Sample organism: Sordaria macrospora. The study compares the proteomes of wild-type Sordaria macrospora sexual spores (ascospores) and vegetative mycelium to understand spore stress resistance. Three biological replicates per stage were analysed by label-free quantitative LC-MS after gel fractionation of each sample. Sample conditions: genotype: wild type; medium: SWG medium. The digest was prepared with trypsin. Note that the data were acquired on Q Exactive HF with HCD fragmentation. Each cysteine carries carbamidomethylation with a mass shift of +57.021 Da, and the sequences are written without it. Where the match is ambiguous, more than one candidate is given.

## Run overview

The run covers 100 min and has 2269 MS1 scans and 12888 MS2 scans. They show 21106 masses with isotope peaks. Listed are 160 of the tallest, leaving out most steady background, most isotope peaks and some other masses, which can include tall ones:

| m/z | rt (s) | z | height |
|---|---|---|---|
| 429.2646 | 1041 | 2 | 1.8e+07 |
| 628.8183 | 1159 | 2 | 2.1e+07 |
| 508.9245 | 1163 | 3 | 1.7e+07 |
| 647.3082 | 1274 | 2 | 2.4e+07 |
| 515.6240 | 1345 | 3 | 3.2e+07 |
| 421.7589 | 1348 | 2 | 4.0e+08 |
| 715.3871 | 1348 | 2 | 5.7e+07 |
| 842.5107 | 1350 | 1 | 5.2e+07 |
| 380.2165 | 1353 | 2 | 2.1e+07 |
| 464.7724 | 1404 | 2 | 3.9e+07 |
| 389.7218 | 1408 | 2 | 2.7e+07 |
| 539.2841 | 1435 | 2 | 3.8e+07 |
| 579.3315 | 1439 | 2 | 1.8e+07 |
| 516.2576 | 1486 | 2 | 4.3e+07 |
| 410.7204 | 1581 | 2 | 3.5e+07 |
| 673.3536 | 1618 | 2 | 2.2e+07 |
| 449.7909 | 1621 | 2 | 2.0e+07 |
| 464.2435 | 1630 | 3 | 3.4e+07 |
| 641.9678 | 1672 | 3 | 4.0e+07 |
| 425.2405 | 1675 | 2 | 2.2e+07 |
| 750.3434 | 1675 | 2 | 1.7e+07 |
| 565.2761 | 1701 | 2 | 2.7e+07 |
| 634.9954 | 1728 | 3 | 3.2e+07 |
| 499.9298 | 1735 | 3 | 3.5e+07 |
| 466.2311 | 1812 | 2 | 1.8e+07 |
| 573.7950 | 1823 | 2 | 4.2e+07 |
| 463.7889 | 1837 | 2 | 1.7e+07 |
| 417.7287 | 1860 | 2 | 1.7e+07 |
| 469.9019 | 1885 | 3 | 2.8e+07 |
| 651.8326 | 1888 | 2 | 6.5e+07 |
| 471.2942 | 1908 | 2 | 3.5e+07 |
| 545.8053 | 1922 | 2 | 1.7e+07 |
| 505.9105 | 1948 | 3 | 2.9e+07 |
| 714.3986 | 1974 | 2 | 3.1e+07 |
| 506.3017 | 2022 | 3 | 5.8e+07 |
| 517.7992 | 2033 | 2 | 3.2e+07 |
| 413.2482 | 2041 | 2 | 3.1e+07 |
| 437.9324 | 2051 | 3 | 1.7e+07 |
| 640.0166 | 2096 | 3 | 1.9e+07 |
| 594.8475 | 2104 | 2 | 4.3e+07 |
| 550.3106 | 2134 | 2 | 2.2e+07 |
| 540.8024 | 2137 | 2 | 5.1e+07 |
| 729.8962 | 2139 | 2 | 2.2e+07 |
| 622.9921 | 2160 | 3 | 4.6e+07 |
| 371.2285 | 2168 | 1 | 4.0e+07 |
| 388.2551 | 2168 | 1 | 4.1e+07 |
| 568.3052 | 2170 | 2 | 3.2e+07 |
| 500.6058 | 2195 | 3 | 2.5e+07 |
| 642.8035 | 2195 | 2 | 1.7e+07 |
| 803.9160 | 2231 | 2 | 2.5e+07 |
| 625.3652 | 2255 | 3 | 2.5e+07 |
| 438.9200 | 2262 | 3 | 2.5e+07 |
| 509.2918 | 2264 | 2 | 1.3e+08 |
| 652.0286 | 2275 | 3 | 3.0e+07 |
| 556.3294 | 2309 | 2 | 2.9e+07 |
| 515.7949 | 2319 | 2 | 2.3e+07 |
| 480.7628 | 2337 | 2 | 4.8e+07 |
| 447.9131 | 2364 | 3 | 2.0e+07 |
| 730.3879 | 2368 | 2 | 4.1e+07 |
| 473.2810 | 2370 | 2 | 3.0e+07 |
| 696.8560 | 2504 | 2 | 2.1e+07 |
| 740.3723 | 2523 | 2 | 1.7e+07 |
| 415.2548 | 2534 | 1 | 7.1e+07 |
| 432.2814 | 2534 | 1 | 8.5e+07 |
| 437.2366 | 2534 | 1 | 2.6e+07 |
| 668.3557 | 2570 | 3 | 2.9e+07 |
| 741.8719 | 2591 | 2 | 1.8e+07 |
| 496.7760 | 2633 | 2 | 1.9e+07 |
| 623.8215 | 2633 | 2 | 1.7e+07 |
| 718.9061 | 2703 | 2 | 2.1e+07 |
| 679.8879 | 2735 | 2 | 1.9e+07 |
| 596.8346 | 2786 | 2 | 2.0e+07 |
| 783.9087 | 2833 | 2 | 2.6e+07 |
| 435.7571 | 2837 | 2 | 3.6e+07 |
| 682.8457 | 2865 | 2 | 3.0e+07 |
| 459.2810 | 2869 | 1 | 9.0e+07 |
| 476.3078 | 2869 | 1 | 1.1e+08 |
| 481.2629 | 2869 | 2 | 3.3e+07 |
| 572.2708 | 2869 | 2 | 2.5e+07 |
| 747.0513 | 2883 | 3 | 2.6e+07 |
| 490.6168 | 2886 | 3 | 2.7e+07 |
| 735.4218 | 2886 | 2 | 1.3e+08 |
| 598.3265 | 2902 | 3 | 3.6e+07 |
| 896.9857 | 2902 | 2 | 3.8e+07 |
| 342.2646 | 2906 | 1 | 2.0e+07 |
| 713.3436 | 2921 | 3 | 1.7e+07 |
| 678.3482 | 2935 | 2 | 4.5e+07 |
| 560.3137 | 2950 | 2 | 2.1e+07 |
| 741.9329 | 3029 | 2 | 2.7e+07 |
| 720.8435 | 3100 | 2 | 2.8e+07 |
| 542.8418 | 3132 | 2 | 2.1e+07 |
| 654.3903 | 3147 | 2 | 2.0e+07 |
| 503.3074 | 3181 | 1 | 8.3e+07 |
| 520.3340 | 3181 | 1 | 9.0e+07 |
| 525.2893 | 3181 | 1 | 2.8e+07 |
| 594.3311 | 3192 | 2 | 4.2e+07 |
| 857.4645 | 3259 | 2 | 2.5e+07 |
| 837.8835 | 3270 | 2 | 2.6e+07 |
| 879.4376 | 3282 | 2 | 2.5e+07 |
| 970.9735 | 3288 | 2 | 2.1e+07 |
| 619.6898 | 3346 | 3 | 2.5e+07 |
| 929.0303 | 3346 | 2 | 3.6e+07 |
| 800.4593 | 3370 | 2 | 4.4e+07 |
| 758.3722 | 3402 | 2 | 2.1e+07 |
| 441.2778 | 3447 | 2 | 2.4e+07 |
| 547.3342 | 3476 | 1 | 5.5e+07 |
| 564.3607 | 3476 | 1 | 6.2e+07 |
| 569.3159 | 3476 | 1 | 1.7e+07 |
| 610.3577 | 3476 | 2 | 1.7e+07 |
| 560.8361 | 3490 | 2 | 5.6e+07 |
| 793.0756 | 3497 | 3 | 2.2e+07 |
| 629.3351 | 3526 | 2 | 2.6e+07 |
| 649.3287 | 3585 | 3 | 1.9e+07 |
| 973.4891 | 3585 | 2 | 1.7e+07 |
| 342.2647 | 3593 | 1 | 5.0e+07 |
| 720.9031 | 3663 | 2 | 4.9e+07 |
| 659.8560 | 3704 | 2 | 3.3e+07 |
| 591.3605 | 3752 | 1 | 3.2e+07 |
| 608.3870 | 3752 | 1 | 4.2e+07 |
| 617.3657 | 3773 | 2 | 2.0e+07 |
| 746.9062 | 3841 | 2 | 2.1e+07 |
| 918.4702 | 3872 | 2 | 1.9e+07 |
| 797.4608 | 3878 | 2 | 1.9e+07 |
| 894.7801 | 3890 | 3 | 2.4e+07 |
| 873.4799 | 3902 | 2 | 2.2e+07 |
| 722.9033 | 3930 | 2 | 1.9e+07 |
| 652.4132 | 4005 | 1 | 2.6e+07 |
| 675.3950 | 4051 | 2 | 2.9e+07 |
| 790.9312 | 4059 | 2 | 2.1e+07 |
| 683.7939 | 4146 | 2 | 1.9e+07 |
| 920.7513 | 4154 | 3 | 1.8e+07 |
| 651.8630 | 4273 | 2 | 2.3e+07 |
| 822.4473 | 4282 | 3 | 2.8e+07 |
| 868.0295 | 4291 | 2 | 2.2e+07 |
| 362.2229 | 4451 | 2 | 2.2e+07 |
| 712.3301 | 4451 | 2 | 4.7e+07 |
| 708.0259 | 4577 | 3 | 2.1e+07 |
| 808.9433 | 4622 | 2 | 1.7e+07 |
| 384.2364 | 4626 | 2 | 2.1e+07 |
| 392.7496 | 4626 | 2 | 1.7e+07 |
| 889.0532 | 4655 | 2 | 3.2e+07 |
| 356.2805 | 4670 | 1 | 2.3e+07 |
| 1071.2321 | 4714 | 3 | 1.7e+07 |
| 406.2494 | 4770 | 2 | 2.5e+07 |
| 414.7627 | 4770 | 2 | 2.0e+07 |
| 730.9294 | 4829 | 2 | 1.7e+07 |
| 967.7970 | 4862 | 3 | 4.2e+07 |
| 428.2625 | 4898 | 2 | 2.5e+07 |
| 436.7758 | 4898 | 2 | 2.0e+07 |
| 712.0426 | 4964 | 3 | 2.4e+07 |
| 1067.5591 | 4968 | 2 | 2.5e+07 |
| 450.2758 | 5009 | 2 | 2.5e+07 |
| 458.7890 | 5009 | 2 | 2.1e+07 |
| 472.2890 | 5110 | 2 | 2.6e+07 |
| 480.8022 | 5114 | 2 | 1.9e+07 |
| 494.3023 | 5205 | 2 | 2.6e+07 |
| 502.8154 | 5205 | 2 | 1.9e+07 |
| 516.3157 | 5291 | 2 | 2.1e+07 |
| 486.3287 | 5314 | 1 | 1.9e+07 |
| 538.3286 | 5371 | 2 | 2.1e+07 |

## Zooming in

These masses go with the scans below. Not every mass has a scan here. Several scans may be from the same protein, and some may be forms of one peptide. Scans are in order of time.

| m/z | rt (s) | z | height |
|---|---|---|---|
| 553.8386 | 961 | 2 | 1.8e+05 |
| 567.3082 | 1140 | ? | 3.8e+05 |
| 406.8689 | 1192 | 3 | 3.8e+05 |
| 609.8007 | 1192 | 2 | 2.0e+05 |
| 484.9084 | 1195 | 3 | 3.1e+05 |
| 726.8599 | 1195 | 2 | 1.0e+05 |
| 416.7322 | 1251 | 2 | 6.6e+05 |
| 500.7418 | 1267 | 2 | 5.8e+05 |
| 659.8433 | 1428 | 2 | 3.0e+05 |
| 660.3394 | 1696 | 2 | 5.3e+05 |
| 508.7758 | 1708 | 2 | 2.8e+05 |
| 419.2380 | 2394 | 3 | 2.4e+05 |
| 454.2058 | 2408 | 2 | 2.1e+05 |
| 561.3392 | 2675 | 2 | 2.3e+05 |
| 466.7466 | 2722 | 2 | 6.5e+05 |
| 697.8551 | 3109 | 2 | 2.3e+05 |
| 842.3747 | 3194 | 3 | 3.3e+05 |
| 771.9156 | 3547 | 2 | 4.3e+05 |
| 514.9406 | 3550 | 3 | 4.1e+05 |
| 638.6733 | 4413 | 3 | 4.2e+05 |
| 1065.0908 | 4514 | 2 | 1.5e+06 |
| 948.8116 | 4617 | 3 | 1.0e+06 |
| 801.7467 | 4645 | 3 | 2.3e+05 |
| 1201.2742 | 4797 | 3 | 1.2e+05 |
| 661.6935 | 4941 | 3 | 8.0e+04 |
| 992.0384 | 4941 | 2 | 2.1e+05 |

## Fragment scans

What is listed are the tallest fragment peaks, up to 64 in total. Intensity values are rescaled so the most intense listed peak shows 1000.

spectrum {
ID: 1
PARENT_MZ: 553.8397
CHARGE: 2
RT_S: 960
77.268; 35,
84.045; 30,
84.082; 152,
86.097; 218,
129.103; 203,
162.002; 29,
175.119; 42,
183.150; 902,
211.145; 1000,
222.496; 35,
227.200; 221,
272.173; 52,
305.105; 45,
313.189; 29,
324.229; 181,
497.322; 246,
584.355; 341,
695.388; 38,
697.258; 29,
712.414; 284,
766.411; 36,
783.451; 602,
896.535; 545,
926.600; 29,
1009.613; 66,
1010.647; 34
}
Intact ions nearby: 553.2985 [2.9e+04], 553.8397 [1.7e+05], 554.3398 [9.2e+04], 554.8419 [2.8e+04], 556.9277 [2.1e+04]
Annotation:
175.119	y1+ +R
272.173	y2+ +P
497.322	y4+ +PK
584.355	y5+ +S
712.414	y6+ +Q
783.451	y7+ +A
896.535	y8+ +I
1009.613	y9+ +L
211.145	b2+ +PL
324.229	b3+ +I
695.388	y6-NH3+
183.150	a2+
313.189	internal IAQ
84.045	imm Q-NH3
84.082	imm K-NH3
86.097	imm L/I
Ranked matches: {"PLIAQSPKPR": "99%"}
Protein: NADP-dependent oxidoreductase domain-containing protein (SMACR_09251, A0A8S8ZJJ8)

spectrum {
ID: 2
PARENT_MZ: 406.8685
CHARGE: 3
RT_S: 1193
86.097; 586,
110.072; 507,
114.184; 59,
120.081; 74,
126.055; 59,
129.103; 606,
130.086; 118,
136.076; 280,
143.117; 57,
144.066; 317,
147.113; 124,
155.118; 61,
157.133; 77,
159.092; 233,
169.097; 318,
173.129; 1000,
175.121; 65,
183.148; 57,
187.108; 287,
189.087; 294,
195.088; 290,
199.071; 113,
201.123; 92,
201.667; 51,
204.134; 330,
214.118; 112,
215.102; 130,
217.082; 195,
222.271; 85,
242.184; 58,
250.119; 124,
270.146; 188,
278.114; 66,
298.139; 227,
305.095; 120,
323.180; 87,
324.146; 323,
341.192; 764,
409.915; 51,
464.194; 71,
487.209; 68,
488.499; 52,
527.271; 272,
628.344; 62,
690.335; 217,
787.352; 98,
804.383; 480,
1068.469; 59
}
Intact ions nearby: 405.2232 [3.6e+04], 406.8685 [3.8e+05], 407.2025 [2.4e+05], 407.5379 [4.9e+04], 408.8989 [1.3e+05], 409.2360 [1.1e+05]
Annotation:
147.113	y1+ +K
204.134	y2+ +G
341.192	y3+ +H
527.271	y4+ +W
690.335	y5+ +Y
804.383	y6+ +N
215.102	b2+ +VD
129.103	y1-H2O+
130.086	y1-NH3+
323.180	y3-H2O+
787.352	y6-NH3+
298.139	b3-H2O+
187.108	a2+
173.129	internal TV-CO
189.087	internal DT-CO
195.088	internal HG
199.071	internal DT-H2O
201.123	internal TV
214.118	internal VN
217.082	internal DT
250.119	internal NY-CO
278.114	internal NY
324.146	internal WH
464.194	internal NYW
487.209	internal YWH
110.072	imm H
136.076	imm Y
159.092	imm W
Ranked matches: {"VDTVNYWHGK": "99%"}
Protein: NADP-dependent oxidoreductase domain-containing protein (SMACR_09251, A0A8S8ZJJ8)

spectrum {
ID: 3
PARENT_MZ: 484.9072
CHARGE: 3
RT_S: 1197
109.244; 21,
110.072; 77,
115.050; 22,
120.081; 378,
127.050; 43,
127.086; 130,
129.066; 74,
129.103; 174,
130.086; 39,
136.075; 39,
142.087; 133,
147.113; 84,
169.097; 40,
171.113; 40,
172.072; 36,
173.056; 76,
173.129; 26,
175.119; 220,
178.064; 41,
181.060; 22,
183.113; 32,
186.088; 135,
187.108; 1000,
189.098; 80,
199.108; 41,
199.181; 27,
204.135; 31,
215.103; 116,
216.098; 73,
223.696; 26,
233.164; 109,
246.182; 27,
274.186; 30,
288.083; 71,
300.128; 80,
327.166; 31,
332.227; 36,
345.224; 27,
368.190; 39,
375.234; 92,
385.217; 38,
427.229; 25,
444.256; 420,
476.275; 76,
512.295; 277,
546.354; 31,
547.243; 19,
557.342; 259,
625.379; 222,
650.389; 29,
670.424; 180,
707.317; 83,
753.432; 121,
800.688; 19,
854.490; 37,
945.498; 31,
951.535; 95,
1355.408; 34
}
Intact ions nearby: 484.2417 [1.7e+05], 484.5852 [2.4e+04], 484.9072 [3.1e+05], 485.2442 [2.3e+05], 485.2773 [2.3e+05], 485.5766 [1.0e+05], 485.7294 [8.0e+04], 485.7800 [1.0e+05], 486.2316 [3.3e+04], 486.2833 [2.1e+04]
Annotation:
175.119	y1+ +R
274.186	y2+ +V
375.234	y3+ +T
512.295	y4+ +H
625.379	y5+ +I
753.432	y6+ +Q
854.490	y7+ +T
951.535	y8+ +P
476.275	y8++
215.103	b2+ +DV
187.108	a2+
171.113	internal PT-CO
173.056	internal GD
199.108	internal PT
288.083	internal GDD
327.166	internal PTQ
110.072	imm H
Ranked matches: {"DVGDDPTQIHTVR": "99%"}
Protein: TauD/TfdA-like domain-containing protein (SMACR_02737, A0A8S9A6P8)

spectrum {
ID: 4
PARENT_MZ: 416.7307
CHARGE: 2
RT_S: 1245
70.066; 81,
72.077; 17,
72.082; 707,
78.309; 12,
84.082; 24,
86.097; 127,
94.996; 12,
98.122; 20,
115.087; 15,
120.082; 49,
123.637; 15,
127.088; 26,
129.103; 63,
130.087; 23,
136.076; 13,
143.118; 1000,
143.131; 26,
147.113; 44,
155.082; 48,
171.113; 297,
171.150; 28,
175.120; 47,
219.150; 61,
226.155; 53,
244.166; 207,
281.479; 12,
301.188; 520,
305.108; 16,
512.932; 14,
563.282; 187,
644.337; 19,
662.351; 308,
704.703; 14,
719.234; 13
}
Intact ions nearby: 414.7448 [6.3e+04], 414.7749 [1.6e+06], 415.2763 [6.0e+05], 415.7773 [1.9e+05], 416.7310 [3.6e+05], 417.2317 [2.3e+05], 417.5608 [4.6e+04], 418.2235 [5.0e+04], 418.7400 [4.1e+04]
Annotation:
147.113	y1+ +K
244.166	y2+ +P
301.188	y3+ +G
563.282	y5+ +FD
662.351	y6+ +V
171.113	b2+ +AV
129.103	y1-H2O+
130.087	y1-NH3+
226.155	y2-H2O+
644.337	y6-H2O+
143.118	a2+
127.088	internal GP-CO
155.082	internal GP
70.066	imm P
72.082	imm V
84.082	imm K-NH3
120.082	imm F
Ranked matches: {"AVVFDGPK": "85%"}
Protein: S-(Hydroxymethyl)glutathione dehydrogenase (SMACR_00118, A0A8S8ZQR7)

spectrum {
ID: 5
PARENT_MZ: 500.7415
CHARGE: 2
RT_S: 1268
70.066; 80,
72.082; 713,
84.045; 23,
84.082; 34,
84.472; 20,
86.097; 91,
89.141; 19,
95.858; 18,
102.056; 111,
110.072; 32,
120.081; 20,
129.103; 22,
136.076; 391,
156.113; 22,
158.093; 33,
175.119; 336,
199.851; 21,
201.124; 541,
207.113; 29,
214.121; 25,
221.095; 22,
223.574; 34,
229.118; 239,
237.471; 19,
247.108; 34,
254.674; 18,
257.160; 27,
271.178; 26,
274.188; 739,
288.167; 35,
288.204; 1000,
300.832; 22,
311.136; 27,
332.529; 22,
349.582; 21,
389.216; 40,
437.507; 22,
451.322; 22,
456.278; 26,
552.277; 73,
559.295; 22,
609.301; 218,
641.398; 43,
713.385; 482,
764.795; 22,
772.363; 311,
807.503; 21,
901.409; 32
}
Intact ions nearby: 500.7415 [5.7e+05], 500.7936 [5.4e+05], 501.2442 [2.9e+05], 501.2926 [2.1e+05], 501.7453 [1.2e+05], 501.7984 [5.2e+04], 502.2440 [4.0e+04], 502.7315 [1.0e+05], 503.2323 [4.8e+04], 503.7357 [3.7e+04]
Annotation:
175.119	y1+ +R
274.188	y2+ +V
389.216	y3+ +D
552.277	y4+ +Y
609.301	y5+ +G
772.363	y6+ +Y
901.409	y7+ +E
229.118	b2+ +VE
158.093	y1-NH3+
257.160	y2-NH3+
201.124	a2+
72.082	imm V
84.045	imm E-H2O
102.056	imm E
136.076	imm Y
Ranked matches: {"VEYGYDVR": "99%"}
Protein: NADP-dependent oxidoreductase domain-containing protein (SMACR_09251, A0A8S8ZJJ8)

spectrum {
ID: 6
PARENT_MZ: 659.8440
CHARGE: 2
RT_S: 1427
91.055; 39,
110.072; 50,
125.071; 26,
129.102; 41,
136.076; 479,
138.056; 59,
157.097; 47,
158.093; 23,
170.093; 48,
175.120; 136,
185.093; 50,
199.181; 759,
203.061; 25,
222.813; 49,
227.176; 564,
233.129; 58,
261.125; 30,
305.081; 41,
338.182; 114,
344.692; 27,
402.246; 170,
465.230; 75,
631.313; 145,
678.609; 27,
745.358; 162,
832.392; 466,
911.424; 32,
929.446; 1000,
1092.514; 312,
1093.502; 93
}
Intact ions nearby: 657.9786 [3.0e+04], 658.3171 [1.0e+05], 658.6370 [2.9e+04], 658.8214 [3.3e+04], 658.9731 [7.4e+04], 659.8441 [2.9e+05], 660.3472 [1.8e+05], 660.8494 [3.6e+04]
Annotation:
175.120	y1+ +R
402.246	y3+ +NI
631.313	y6+ +GGD
745.358	y7+ +N
832.392	y8+ +S
929.446	y9+ +P
465.230	y9++
1092.514	y10+ +Y
227.176	b2+ +II
158.093	y1-NH3+
911.424	y9-H2O+
199.181	a2+
157.097	internal PS-CO
185.093	internal PS
233.129	internal YP-CO
261.125	internal YP
136.076	imm Y
Ranked matches: {"IIYPSNGGDNIR": "99%"}
Protein: NADP-dependent oxidoreductase domain-containing protein (SMACR_09251, A0A8S8ZJJ8)

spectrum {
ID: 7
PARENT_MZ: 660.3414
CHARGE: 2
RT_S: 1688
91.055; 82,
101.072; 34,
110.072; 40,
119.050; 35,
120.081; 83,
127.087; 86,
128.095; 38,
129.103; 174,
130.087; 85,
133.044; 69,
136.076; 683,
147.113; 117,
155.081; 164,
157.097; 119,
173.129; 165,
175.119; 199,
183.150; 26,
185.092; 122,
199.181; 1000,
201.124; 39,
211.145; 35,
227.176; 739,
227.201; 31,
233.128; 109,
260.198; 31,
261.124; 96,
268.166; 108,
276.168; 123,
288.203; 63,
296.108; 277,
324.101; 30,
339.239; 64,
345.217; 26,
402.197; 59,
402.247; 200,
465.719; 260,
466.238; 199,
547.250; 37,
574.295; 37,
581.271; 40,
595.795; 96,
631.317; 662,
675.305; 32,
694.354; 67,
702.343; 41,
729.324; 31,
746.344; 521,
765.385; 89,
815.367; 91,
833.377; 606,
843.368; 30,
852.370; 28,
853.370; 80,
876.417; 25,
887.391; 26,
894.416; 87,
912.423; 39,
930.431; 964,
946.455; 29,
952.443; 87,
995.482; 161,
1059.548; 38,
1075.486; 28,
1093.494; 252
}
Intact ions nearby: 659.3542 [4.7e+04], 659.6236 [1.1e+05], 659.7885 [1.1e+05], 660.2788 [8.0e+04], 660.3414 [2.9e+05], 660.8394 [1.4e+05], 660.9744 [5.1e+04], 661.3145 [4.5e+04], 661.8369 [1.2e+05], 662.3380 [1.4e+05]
Relative to scan 6, the neutral mass is about 0.99 Da heavier. Shared peaks include scan 6's b2+, y1+, y3+ and y6+. Shifted by that mass, divided by the ion's charge: scan 6's y7+ to 746.344, y8+ to 833.377, y9+ to 930.431, y9++ to 465.719, y10+ to 1093.494.
Annotation:
175.119	y1+ +R
288.203	y2+ +I
402.247	y3+ +N
574.295	y5+ +GD
631.317	y6+ +G
746.344	y7+ +N[+0.9840]
833.377	y8+ +S
930.431	y9+ +P
465.719	y9++
1093.494	y10+ +Y
547.250	y10++
227.176	b2+ +II
729.324	y7-NH3+
815.367	y8-H2O+
912.423	y9-H2O+
1075.486	y10-H2O+
199.181	a2+
157.097	internal PS-CO
185.092	internal PS
233.128	internal YP-CO
261.124	internal YP
136.076	imm Y
Ranked matches: {"IIYPSN[+0.9840]GGDNIR": "90%"}
Protein: NADP-dependent oxidoreductase domain-containing protein (SMACR_09251, A0A8S8ZJJ8)

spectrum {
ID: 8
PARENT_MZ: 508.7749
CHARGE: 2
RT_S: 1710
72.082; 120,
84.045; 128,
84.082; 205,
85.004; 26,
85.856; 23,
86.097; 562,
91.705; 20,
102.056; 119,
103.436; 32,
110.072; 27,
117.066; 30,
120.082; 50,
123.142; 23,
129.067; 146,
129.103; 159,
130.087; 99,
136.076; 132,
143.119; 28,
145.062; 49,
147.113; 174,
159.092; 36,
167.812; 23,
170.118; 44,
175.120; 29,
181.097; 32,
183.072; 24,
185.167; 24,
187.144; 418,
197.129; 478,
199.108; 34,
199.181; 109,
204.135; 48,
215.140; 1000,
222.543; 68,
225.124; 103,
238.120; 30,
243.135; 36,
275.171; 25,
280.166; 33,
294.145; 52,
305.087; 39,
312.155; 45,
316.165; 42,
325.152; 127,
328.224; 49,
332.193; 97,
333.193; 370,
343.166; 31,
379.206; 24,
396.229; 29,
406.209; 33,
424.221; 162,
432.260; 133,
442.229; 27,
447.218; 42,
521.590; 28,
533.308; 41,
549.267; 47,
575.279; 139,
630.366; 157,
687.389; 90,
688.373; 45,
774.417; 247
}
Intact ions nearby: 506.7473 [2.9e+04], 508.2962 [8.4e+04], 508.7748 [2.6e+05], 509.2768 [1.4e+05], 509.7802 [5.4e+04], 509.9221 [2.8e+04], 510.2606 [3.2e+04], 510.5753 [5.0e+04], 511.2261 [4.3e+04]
Annotation:
147.113	y1+ +K
333.193	y2+ +W
432.260	y3+ +V
533.308	y4+ +T
630.366	y5+ +P
687.389	y6+ +G
774.417	y7+ +S
243.135	b2+ +EI
129.103	y1-H2O+
130.087	y1-NH3+
316.165	y2-NH3+
225.124	b2-H2O+
312.155	b3-H2O+
102.056	a1+
215.140	a2+
117.066	internal SG-CO
145.062	internal SG
181.097	internal PT-H2O
199.108	internal PT
72.082	imm V
84.045	imm E-H2O
84.082	imm K-NH3
86.097	imm L/I
159.092	imm W
Ranked matches: {"EISGPTVWK": "99%"}
Protein: TauD/TfdA-like domain-containing protein (SMACR_02737, A0A8S9A6P8)

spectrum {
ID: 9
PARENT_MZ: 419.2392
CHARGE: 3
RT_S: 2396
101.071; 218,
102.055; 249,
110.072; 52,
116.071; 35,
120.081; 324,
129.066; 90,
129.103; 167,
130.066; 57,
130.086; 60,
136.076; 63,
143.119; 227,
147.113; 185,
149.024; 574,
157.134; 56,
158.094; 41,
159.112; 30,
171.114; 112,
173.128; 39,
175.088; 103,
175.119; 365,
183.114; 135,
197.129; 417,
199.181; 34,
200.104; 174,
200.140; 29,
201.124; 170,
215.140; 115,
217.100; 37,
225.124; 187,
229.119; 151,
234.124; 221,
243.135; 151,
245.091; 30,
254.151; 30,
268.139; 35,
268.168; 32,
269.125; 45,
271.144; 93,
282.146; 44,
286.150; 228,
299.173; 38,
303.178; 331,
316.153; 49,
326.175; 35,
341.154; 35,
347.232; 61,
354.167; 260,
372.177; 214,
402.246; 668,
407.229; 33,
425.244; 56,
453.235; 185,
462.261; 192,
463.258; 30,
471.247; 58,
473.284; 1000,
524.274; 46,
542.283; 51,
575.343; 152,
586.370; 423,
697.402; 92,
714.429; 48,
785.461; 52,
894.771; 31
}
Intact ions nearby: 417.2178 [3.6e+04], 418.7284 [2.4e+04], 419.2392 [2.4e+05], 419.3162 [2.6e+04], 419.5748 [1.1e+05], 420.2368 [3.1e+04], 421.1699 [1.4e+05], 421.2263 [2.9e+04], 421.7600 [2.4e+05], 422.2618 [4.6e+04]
Annotation:
175.119	y1+ +R
303.178	y2+ +Q
402.246	y3+ +V
473.284	y4+ +A
586.370	y5+ +L
714.429	y6+ +Q
785.461	y7+ +A
243.135	b2+ +EL
372.177	b3+ +E
471.247	b4+ +V
542.283	b5+ +A
158.094	y1-NH3+
286.150	y2-NH3+
697.402	y6-NH3+
225.124	b2-H2O+
354.167	b3-H2O+
453.235	b4-H2O+
524.274	b5-H2O+
102.055	a1+
215.140	a2+
143.119	internal VA-CO
171.114	internal VA
200.104	internal AQ
201.124	internal EV-CO
229.119	internal EV
299.173	internal VAQ
101.071	imm Q
Ranked matches: {"ELEVAQLAVQR": "99%"}
Protein: 3'(2'),5'-bisphosphate nucleotidase (SMACR_00652, A0A8S8ZY43)

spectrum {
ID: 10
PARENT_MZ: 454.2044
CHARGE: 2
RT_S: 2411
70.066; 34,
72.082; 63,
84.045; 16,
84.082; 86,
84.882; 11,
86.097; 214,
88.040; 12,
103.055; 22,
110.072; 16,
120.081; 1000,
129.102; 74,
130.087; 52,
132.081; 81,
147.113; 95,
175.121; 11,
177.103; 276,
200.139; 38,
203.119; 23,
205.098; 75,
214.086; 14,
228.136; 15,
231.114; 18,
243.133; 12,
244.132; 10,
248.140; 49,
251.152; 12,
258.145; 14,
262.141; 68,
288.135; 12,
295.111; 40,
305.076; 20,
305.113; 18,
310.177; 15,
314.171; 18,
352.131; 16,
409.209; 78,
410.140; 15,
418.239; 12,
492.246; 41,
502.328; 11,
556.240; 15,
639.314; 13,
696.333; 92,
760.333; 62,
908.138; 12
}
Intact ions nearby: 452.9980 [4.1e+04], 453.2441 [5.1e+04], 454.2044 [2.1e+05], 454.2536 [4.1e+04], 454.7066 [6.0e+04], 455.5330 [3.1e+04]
Annotation:
147.113	y1+ +K
262.141	y2+ +D
409.209	y3+ +F
556.240	y4+ +M[+15.9949]
760.333	y6+ +GF
205.098	b2+ +FG
129.102	y1-H2O+
130.087	y1-NH3+
244.132	y2-H2O+
492.246	y4-CH4SO+
639.314	y5-CH4SO+
696.333	y6-CH4SO+
177.103	a2+
295.111	internal FM[+15.9949]
352.131	internal GFM[+15.9949]
410.140	internal M[+15.9949]FD
84.082	imm K-NH3
88.040	imm D
120.081	imm F
Ranked matches: {"FGFM[+15.9949]FDK": "99%"}
Protein: S-(Hydroxymethyl)glutathione dehydrogenase (SMACR_00118, A0A8S8ZQR7)

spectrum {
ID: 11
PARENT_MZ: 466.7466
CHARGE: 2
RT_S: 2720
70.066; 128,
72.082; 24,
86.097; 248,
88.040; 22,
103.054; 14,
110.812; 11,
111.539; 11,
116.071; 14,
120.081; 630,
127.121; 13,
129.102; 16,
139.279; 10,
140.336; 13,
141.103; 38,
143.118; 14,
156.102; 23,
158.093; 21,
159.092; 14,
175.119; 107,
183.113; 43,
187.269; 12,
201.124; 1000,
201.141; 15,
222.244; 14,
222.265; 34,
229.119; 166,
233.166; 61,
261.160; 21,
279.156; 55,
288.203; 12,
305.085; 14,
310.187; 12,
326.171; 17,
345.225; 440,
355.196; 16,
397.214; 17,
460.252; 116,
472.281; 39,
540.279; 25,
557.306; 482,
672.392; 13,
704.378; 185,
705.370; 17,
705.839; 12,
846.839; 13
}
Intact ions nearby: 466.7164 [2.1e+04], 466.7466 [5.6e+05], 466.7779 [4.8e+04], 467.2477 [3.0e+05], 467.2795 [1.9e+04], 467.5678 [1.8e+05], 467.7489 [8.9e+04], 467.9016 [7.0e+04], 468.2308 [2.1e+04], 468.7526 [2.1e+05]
Annotation:
175.119	y1+ +R
288.203	y2+ +I
345.225	y3+ +G
460.252	y4+ +D
557.306	y5+ +P
279.156	y5++
704.378	y6+ +F
229.119	b2+ +DI
158.093	y1-NH3+
540.279	y5-NH3+
88.040	a1+
201.124	a2+
233.166	internal IF-CO
261.160	internal IF
70.066	imm P
86.097	imm L/I
120.081	imm F
Ranked matches: {"DIFPDGIR": "99%"}
Protein: TauD/TfdA-like domain-containing protein (SMACR_02737, A0A8S9A6P8)

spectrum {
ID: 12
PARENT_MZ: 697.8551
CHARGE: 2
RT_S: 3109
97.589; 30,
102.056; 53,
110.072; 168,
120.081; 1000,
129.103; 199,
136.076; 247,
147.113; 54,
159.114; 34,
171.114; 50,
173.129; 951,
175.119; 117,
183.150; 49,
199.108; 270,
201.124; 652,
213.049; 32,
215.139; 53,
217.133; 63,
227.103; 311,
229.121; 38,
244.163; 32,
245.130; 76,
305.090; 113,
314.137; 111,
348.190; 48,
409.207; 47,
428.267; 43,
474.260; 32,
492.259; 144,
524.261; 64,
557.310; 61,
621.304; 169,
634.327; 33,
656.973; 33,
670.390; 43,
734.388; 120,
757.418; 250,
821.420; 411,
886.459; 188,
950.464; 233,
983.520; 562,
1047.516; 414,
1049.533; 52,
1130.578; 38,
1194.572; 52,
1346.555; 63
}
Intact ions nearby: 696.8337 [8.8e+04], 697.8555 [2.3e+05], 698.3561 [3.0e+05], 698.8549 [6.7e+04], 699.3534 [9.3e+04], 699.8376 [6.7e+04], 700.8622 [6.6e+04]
Annotation:
175.119	y1+ +R
492.259	y4+ +VM[+15.9949]A
621.304	y5+ +E
734.388	y6+ +L
821.420	y7+ +S
950.464	y8+ +E
1047.516	y9+ +P
524.261	y9++
201.124	b2+ +SI
348.190	b3+ +F
670.390	y6-CH4SO+
757.418	y7-CH4SO+
886.459	y8-CH4SO+
983.520	y9-CH4SO+
173.129	a2+
199.108	internal PE-CO
217.133	internal FP-CO
227.103	internal PE
229.121	internal EV
245.130	internal FP
314.137	internal PES
102.056	imm E
120.081	imm F
Ranked matches: {"SIFPESLEVM[+15.9949]AR": "99%"}
Protein: S-(Hydroxymethyl)glutathione dehydrogenase (SMACR_00118, A0A8S8ZQR7)

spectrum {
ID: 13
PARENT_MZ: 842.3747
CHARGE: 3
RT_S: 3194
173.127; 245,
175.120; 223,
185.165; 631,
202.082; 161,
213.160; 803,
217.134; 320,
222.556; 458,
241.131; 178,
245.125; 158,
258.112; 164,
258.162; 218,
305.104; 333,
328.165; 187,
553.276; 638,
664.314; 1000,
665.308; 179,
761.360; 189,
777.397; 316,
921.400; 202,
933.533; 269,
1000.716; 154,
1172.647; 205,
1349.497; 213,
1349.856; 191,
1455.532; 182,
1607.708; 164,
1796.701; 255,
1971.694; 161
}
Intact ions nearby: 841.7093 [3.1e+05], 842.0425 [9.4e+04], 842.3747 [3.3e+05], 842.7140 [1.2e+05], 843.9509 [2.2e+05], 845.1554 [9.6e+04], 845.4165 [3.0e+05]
Annotation:
175.120	y1+ +R
553.276	y5+
921.400	y8+ +CAH
1796.701	y15+
213.160	b2+ +IV
245.125	y2-NH3+
185.165	a2+
Ranked matches: {"IVAPFTVSCGTCFYCAHGFSSR picked at isotope +1": "90%"}
Protein: S-(Hydroxymethyl)glutathione dehydrogenase (SMACR_00118, A0A8S8ZQR7)

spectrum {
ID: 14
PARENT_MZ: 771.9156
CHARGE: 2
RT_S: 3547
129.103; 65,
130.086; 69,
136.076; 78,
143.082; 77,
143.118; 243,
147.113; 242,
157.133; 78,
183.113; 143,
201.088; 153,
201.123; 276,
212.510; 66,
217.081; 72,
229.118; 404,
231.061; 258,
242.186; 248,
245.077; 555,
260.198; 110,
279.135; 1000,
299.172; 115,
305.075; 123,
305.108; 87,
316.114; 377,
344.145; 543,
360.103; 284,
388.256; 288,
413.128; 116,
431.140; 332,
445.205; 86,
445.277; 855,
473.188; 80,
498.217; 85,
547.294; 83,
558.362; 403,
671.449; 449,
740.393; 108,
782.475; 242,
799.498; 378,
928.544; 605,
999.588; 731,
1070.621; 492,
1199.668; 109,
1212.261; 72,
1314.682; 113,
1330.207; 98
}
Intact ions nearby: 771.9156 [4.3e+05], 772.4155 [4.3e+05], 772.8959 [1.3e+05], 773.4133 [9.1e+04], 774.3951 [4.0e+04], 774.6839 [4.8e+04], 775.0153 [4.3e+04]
Annotation:
147.113	y1+ +K
260.198	y2+ +I
388.256	y4+ +GA
445.277	y5+ +G
558.362	y6+ +L
671.449	y7+ +L
799.498	y8+ +Q
928.544	y9+ +E
999.588	y10+ +A
1070.621	y11+ +A
1199.668	y12+ +E
1314.682	y13+ +D
229.118	b2+ +LD
344.145	b3+ +D
473.188	b4+ +E
129.103	y1-H2O+
130.086	y1-NH3+
242.186	y2-H2O+
782.475	y8-NH3+
201.123	a2+
143.082	internal AA
201.088	internal EA
217.081	internal DE-CO
231.061	internal DD
245.077	internal DE
299.172	internal LGGA
316.114	internal DEA
360.103	internal DDE
431.140	internal DDEA
Ranked matches: {"LDDEAAEQLLGGAIK": "90%"}
Protein: 3'(2'),5'-bisphosphate nucleotidase (SMACR_00652, A0A8S8ZY43)

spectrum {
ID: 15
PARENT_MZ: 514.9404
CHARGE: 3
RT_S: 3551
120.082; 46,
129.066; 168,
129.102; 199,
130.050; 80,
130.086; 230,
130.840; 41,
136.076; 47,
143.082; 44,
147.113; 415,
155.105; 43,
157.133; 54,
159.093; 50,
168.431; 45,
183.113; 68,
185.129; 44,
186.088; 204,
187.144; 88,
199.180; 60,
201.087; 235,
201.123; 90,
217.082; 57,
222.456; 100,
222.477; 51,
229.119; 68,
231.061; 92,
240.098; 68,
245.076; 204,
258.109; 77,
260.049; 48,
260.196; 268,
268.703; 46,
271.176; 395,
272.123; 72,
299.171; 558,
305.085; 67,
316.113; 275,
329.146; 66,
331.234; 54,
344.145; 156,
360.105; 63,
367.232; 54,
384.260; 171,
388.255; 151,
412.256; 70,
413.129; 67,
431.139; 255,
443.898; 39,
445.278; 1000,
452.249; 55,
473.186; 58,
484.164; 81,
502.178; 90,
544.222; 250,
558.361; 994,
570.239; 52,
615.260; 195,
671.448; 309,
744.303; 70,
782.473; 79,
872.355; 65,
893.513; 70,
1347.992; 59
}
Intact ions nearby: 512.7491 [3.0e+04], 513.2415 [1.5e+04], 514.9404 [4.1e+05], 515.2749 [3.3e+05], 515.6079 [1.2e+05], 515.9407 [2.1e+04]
Same neutral mass as scan 14, in a different charge state and at about the same time. Shared peaks include scan 14's b3+, b4+, y1+, y2+, y4+, y5+, y6+ and y7+.
Annotation:
147.113	y1+ +K
260.196	y2+ +I
331.234	y3+ +A
388.255	y4+ +G
445.278	y5+ +G
558.361	y6+ +L
671.448	y7+ +L
229.119	b2+ +LD
344.145	b3+ +D
473.186	b4+ +E
544.222	b5+ +A
615.260	b6+ +A
744.303	b7+ +E
872.355	b8+ +Q
129.102	y1-H2O+
130.086	y1-NH3+
782.473	y8-NH3+
201.123	a2+
129.066	internal GA
143.082	internal AA
157.133	internal AI-CO
185.129	internal AI
186.088	internal GGA
201.087	internal EA
217.082	internal DE-CO
231.061	internal DD
240.098	internal EQ-H2O
245.076	internal DE
258.109	internal EQ
272.123	internal EAA
299.171	internal LGGA
316.113	internal DEA
329.146	internal AEQ
360.105	internal DDE
412.256	internal QLLG
431.139	internal DDEA
Ranked matches: {"LDDEAAEQLLGGAIK": "99%"}
Protein: 3'(2'),5'-bisphosphate nucleotidase (SMACR_00652, A0A8S8ZY43)

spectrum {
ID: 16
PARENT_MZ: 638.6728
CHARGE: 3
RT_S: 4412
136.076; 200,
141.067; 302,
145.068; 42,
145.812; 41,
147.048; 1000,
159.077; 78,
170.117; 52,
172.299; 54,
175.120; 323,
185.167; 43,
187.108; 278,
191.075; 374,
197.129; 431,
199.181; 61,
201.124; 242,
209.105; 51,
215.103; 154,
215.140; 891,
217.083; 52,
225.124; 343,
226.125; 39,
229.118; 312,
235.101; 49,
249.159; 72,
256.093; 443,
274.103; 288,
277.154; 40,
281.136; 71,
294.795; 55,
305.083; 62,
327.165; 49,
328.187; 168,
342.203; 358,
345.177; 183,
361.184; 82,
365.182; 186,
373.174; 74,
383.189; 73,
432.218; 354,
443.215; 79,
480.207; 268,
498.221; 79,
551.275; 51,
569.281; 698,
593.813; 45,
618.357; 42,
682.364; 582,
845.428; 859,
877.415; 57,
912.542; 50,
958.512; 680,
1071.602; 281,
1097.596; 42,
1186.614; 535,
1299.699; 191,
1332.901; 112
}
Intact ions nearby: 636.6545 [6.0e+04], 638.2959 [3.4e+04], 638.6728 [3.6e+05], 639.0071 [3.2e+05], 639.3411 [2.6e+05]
Annotation:
175.120	y1+ +R
361.184	y3+ +AD
432.218	y4+ +A
569.281	y5+ +H
682.364	y6+ +L
845.428	y7+ +Y
958.512	y8+ +L
1071.602	y9+ +I
1186.614	y10+ +D
593.813	y10++
1299.699	y11+ +I
551.275	y5-H2O+
225.124	b2-H2O+
383.189	b4-H2O+
498.221	b5-H2O+
215.140	a2+
141.067	internal GT-H2O
159.077	internal GT
187.108	internal DV-CO
201.124	internal ID-CO
209.105	internal HA
215.103	internal DV
217.083	internal TD
229.118	internal ID
249.159	internal LY-CO
256.093	internal GTD-H2O
274.103	internal GTD
277.154	internal LY
328.187	internal DVI
342.203	internal IDI
373.174	internal GTDV
443.215	internal DVID
136.076	imm Y
226.125	b2-H2O+ M+1
Ranked matches: {"ELGTDVIDILYLHAADR": "99%"}
Protein: NADP-dependent oxidoreductase domain-containing protein (SMACR_09251, A0A8S8ZJJ8)

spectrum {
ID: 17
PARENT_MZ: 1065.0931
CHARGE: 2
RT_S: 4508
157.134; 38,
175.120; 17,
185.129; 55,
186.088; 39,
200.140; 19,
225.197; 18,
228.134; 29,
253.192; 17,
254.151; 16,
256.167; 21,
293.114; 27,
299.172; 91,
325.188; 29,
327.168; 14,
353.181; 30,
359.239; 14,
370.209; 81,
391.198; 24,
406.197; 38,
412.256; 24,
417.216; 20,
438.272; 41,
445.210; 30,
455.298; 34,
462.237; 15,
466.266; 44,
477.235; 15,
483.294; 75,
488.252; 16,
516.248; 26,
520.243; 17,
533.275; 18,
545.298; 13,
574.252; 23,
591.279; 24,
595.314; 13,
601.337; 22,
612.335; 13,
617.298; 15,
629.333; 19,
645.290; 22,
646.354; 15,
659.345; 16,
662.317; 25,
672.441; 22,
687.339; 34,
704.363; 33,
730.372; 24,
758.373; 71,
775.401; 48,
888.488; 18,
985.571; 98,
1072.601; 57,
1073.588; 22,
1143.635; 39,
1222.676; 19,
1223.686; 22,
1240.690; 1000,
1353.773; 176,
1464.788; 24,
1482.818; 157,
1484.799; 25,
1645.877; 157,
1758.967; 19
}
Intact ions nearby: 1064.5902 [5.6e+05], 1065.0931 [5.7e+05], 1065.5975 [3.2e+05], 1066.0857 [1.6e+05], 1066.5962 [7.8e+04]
Annotation: none
Ranked matches: no peptide assigned

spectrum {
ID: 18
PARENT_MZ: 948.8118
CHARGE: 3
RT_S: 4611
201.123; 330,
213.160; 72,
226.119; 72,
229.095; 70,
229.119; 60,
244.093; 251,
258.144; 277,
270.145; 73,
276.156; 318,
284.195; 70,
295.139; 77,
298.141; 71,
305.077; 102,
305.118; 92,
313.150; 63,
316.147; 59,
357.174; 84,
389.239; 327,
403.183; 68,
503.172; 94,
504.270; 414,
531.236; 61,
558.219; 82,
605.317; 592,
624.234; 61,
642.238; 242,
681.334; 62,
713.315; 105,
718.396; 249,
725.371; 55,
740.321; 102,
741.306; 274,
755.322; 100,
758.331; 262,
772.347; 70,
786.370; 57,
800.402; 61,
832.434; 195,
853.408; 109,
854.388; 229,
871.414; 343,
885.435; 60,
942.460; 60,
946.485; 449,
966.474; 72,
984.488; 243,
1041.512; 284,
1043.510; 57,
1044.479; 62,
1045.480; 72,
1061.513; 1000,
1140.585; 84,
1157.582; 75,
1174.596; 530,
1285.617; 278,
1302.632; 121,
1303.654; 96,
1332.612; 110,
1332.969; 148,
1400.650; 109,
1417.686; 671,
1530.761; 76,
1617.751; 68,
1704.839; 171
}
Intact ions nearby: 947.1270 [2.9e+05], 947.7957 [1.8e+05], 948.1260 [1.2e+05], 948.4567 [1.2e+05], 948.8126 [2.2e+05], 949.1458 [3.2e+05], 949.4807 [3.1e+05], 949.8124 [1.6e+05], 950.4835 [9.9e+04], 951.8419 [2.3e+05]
Annotation:
276.156	y2+ +EK
389.239	y3+ +L
504.270	y4+ +D
605.317	y5+ +T
718.396	y6+ +L
832.434	y7+ +N
946.485	y8+ +N
1061.513	y9+ +D
1174.596	y10+ +L
1302.632	y11+ +Q
1417.686	y12+ +D
1530.761	y13+ +I
1704.839	y15+ +SS
201.123	b2+ +VT
316.147	b3+ +D
758.331	b8+
871.414	b9+ +I
984.488	b10+ +I
1041.512	b11+ +G
1140.585	b12+ +V
258.144	y2-H2O+
1043.510	y9-H2O+
1044.479	y9-NH3+
1157.582	y10-NH3+
1285.617	y11-NH3+
1400.650	y12-NH3+
800.402	y14-H2O++
298.141	b3-H2O+
642.238	b7-NH3+
740.321	b8-H2O+
741.306	b8-NH3+
853.408	b9-H2O+
854.388	b9-NH3+
966.474	b10-H2O+
213.160	internal VI
229.095	internal NN
229.119	internal ID
244.093	internal DQ
284.195	internal IIG
357.174	internal IDQ
403.183	internal SSID
1045.480	y9-NH3+ M+1
Ranked matches: {"VTDGNDGVIIGVSSIDQLDNNLTDLEK": "99%"}
Protein: NADP-dependent oxidoreductase domain-containing protein (SMACR_09251, A0A8S8ZJJ8)

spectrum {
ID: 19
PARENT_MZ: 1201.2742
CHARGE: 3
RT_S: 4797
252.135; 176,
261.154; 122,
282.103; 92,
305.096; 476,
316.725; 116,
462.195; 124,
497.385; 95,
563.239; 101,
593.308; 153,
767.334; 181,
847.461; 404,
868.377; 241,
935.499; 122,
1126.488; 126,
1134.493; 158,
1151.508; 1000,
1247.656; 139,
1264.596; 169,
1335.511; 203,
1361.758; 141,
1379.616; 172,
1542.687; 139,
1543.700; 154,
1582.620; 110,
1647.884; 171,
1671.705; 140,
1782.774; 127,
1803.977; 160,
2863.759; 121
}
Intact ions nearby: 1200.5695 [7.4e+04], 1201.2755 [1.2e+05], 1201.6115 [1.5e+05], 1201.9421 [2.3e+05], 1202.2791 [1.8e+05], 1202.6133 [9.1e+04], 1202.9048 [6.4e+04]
Annotation:
261.154	y2+ +NK
767.334	y7+
868.377	y8+ +T
1151.508	y10+ +PW
1264.596	y11+ +L
1379.616	y12+ +D
1542.687	y13+ +Y
847.461	b7+
1247.656	b11+
1647.884	b15+
1803.977	b17+ +GV
1134.493	y10-NH3+
1543.700	y13+ M+1
Ranked matches: {"TAYELLRPFGVISSIGVQGAYDLPWTGNDGYNK": "90%"}
Protein: S-(Hydroxymethyl)glutathione dehydrogenase (SMACR_00118, A0A8S8ZQR7)

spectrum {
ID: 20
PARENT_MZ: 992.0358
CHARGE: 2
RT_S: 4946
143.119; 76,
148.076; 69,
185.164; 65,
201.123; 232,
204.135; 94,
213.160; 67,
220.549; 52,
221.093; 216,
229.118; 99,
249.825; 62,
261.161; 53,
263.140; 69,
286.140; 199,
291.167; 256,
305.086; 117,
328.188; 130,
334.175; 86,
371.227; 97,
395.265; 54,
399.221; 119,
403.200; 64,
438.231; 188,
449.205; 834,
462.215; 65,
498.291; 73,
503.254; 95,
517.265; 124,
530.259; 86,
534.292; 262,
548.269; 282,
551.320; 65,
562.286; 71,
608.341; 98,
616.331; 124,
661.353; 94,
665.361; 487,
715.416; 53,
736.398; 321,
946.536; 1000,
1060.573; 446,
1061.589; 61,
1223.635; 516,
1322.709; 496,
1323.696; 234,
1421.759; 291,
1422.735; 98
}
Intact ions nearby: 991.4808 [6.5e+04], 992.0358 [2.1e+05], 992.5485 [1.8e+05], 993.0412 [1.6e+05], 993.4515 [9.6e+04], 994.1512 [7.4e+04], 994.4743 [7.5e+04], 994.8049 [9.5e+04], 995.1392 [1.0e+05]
Annotation:
204.135	y2+ +GK
291.167	y3+ +S
438.231	y4+ +F
551.320	y5+ +L
608.341	y6+ +G
665.361	y7+ +G
736.398	y8+ +A
946.536	y10+ +PL
1060.573	y11+ +N
1223.635	y12+ +Y
1322.709	y13+ +V
1421.759	y14+ +V
221.093	b2+ +YG
334.175	b3+ +L
449.205	b4+ +D
562.286	b5+ +I
661.353	b6+ +V
534.292	y5-NH3+
185.164	internal IV-CO
201.123	internal LD-CO
213.160	internal IV
229.118	internal LD
261.161	internal LF
263.140	internal VY
286.140	internal GLD
328.188	internal DIV
399.221	internal GLDI
Ranked matches: {"YGLDIVVYNPLAGGLFSGK": "99%"}
Protein: NADP-dependent oxidoreductase domain-containing protein (SMACR_09251, A0A8S8ZJJ8)

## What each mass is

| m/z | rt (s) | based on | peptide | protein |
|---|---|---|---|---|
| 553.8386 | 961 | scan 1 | PLIAQSPKPR | NADP-dependent oxidoreductase domain-containing protein (A0A8S8ZJJ8) |
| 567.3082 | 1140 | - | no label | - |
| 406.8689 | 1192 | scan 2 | VDTVNYWHGK | NADP-dependent oxidoreductase domain-containing protein (A0A8S8ZJJ8) |
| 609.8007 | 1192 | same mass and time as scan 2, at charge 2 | VDTVNYWHGK | NADP-dependent oxidoreductase domain-containing protein (A0A8S8ZJJ8) |
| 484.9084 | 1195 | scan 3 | DVGDDPTQIHTVR | TauD/TfdA-like domain-containing protein (A0A8S9A6P8) |
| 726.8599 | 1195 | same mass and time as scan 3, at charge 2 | DVGDDPTQIHTVR | TauD/TfdA-like domain-containing protein (A0A8S9A6P8) |
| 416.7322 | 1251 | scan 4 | AVVFDGPK | S-(Hydroxymethyl)glutathione dehydrogenase (A0A8S8ZQR7) |
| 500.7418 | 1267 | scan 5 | VEYGYDVR | NADP-dependent oxidoreductase domain-containing protein (A0A8S8ZJJ8) |
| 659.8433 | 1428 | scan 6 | IIYPSNGGDNIR | NADP-dependent oxidoreductase domain-containing protein (A0A8S8ZJJ8) |
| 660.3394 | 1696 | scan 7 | IIYPSN[+0.9840]GGDNIR | NADP-dependent oxidoreductase domain-containing protein (A0A8S8ZJJ8) |
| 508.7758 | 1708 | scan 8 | EISGPTVWK | TauD/TfdA-like domain-containing protein (A0A8S9A6P8) |
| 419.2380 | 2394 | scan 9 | ELEVAQLAVQR | 3'(2'),5'-bisphosphate nucleotidase (A0A8S8ZY43) |
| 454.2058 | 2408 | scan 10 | FGFM[+15.9949]FDK | S-(Hydroxymethyl)glutathione dehydrogenase (A0A8S8ZQR7) |
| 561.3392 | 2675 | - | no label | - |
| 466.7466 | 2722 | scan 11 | DIFPDGIR | TauD/TfdA-like domain-containing protein (A0A8S9A6P8) |
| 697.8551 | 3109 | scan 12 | SIFPESLEVM[+15.9949]AR | S-(Hydroxymethyl)glutathione dehydrogenase (A0A8S8ZQR7) |
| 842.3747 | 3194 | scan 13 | IVAPFTVSCGTCFYCAHGFSSR picked at isotope +1 | S-(Hydroxymethyl)glutathione dehydrogenase (A0A8S8ZQR7) |
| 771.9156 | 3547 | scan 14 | LDDEAAEQLLGGAIK | 3'(2'),5'-bisphosphate nucleotidase (A0A8S8ZY43) |
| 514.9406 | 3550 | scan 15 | LDDEAAEQLLGGAIK | 3'(2'),5'-bisphosphate nucleotidase (A0A8S8ZY43) |
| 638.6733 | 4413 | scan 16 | ELGTDVIDILYLHAADR | NADP-dependent oxidoreductase domain-containing protein (A0A8S8ZJJ8) |
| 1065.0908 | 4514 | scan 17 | no label | - |
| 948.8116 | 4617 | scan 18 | VTDGNDGVIIGVSSIDQLDNNLTDLEK | NADP-dependent oxidoreductase domain-containing protein (A0A8S8ZJJ8) |
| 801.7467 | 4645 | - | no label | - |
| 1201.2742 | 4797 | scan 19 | TAYELLRPFGVISSIGVQGAYDLPWTGNDGYNK | S-(Hydroxymethyl)glutathione dehydrogenase (A0A8S8ZQR7) |
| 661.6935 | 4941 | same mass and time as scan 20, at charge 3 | YGLDIVVYNPLAGGLFSGK | NADP-dependent oxidoreductase domain-containing protein (A0A8S8ZJJ8) |
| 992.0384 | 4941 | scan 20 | YGLDIVVYNPLAGGLFSGK | NADP-dependent oxidoreductase domain-containing protein (A0A8S8ZJJ8) |

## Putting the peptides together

- Scans 1, 2, 5, 6, 7, 16, 18 and 20: 7 peptides of NADP-dependent oxidoreductase domain-containing protein (SMACR_09251, A0A8S8ZJJ8). These scans cover residues 41-50, 120-131, 144-160, 233-251, 317-343 and 363-380 of its 389 residues.
- Scans 3, 8 and 11: 3 peptides of TauD/TfdA-like domain-containing protein (SMACR_02737, A0A8S9A6P8). These scans cover residues 30-37, 58-66 and 178-190 of its 404 residues.
- Scans 4, 10, 12, 13 and 19: 5 peptides of S-(Hydroxymethyl)glutathione dehydrogenase (SMACR_00118, A0A8S8ZQR7). These scans cover residues 19-26, 97-118, 280-312, 325-336 and 341-347 of its 373 residues.
- Scans 9, 14 and 15: 2 peptides of 3'(2'),5'-bisphosphate nucleotidase (SMACR_00652, A0A8S8ZY43). These scans cover residues 86-96 and 173-187 of its 432 residues.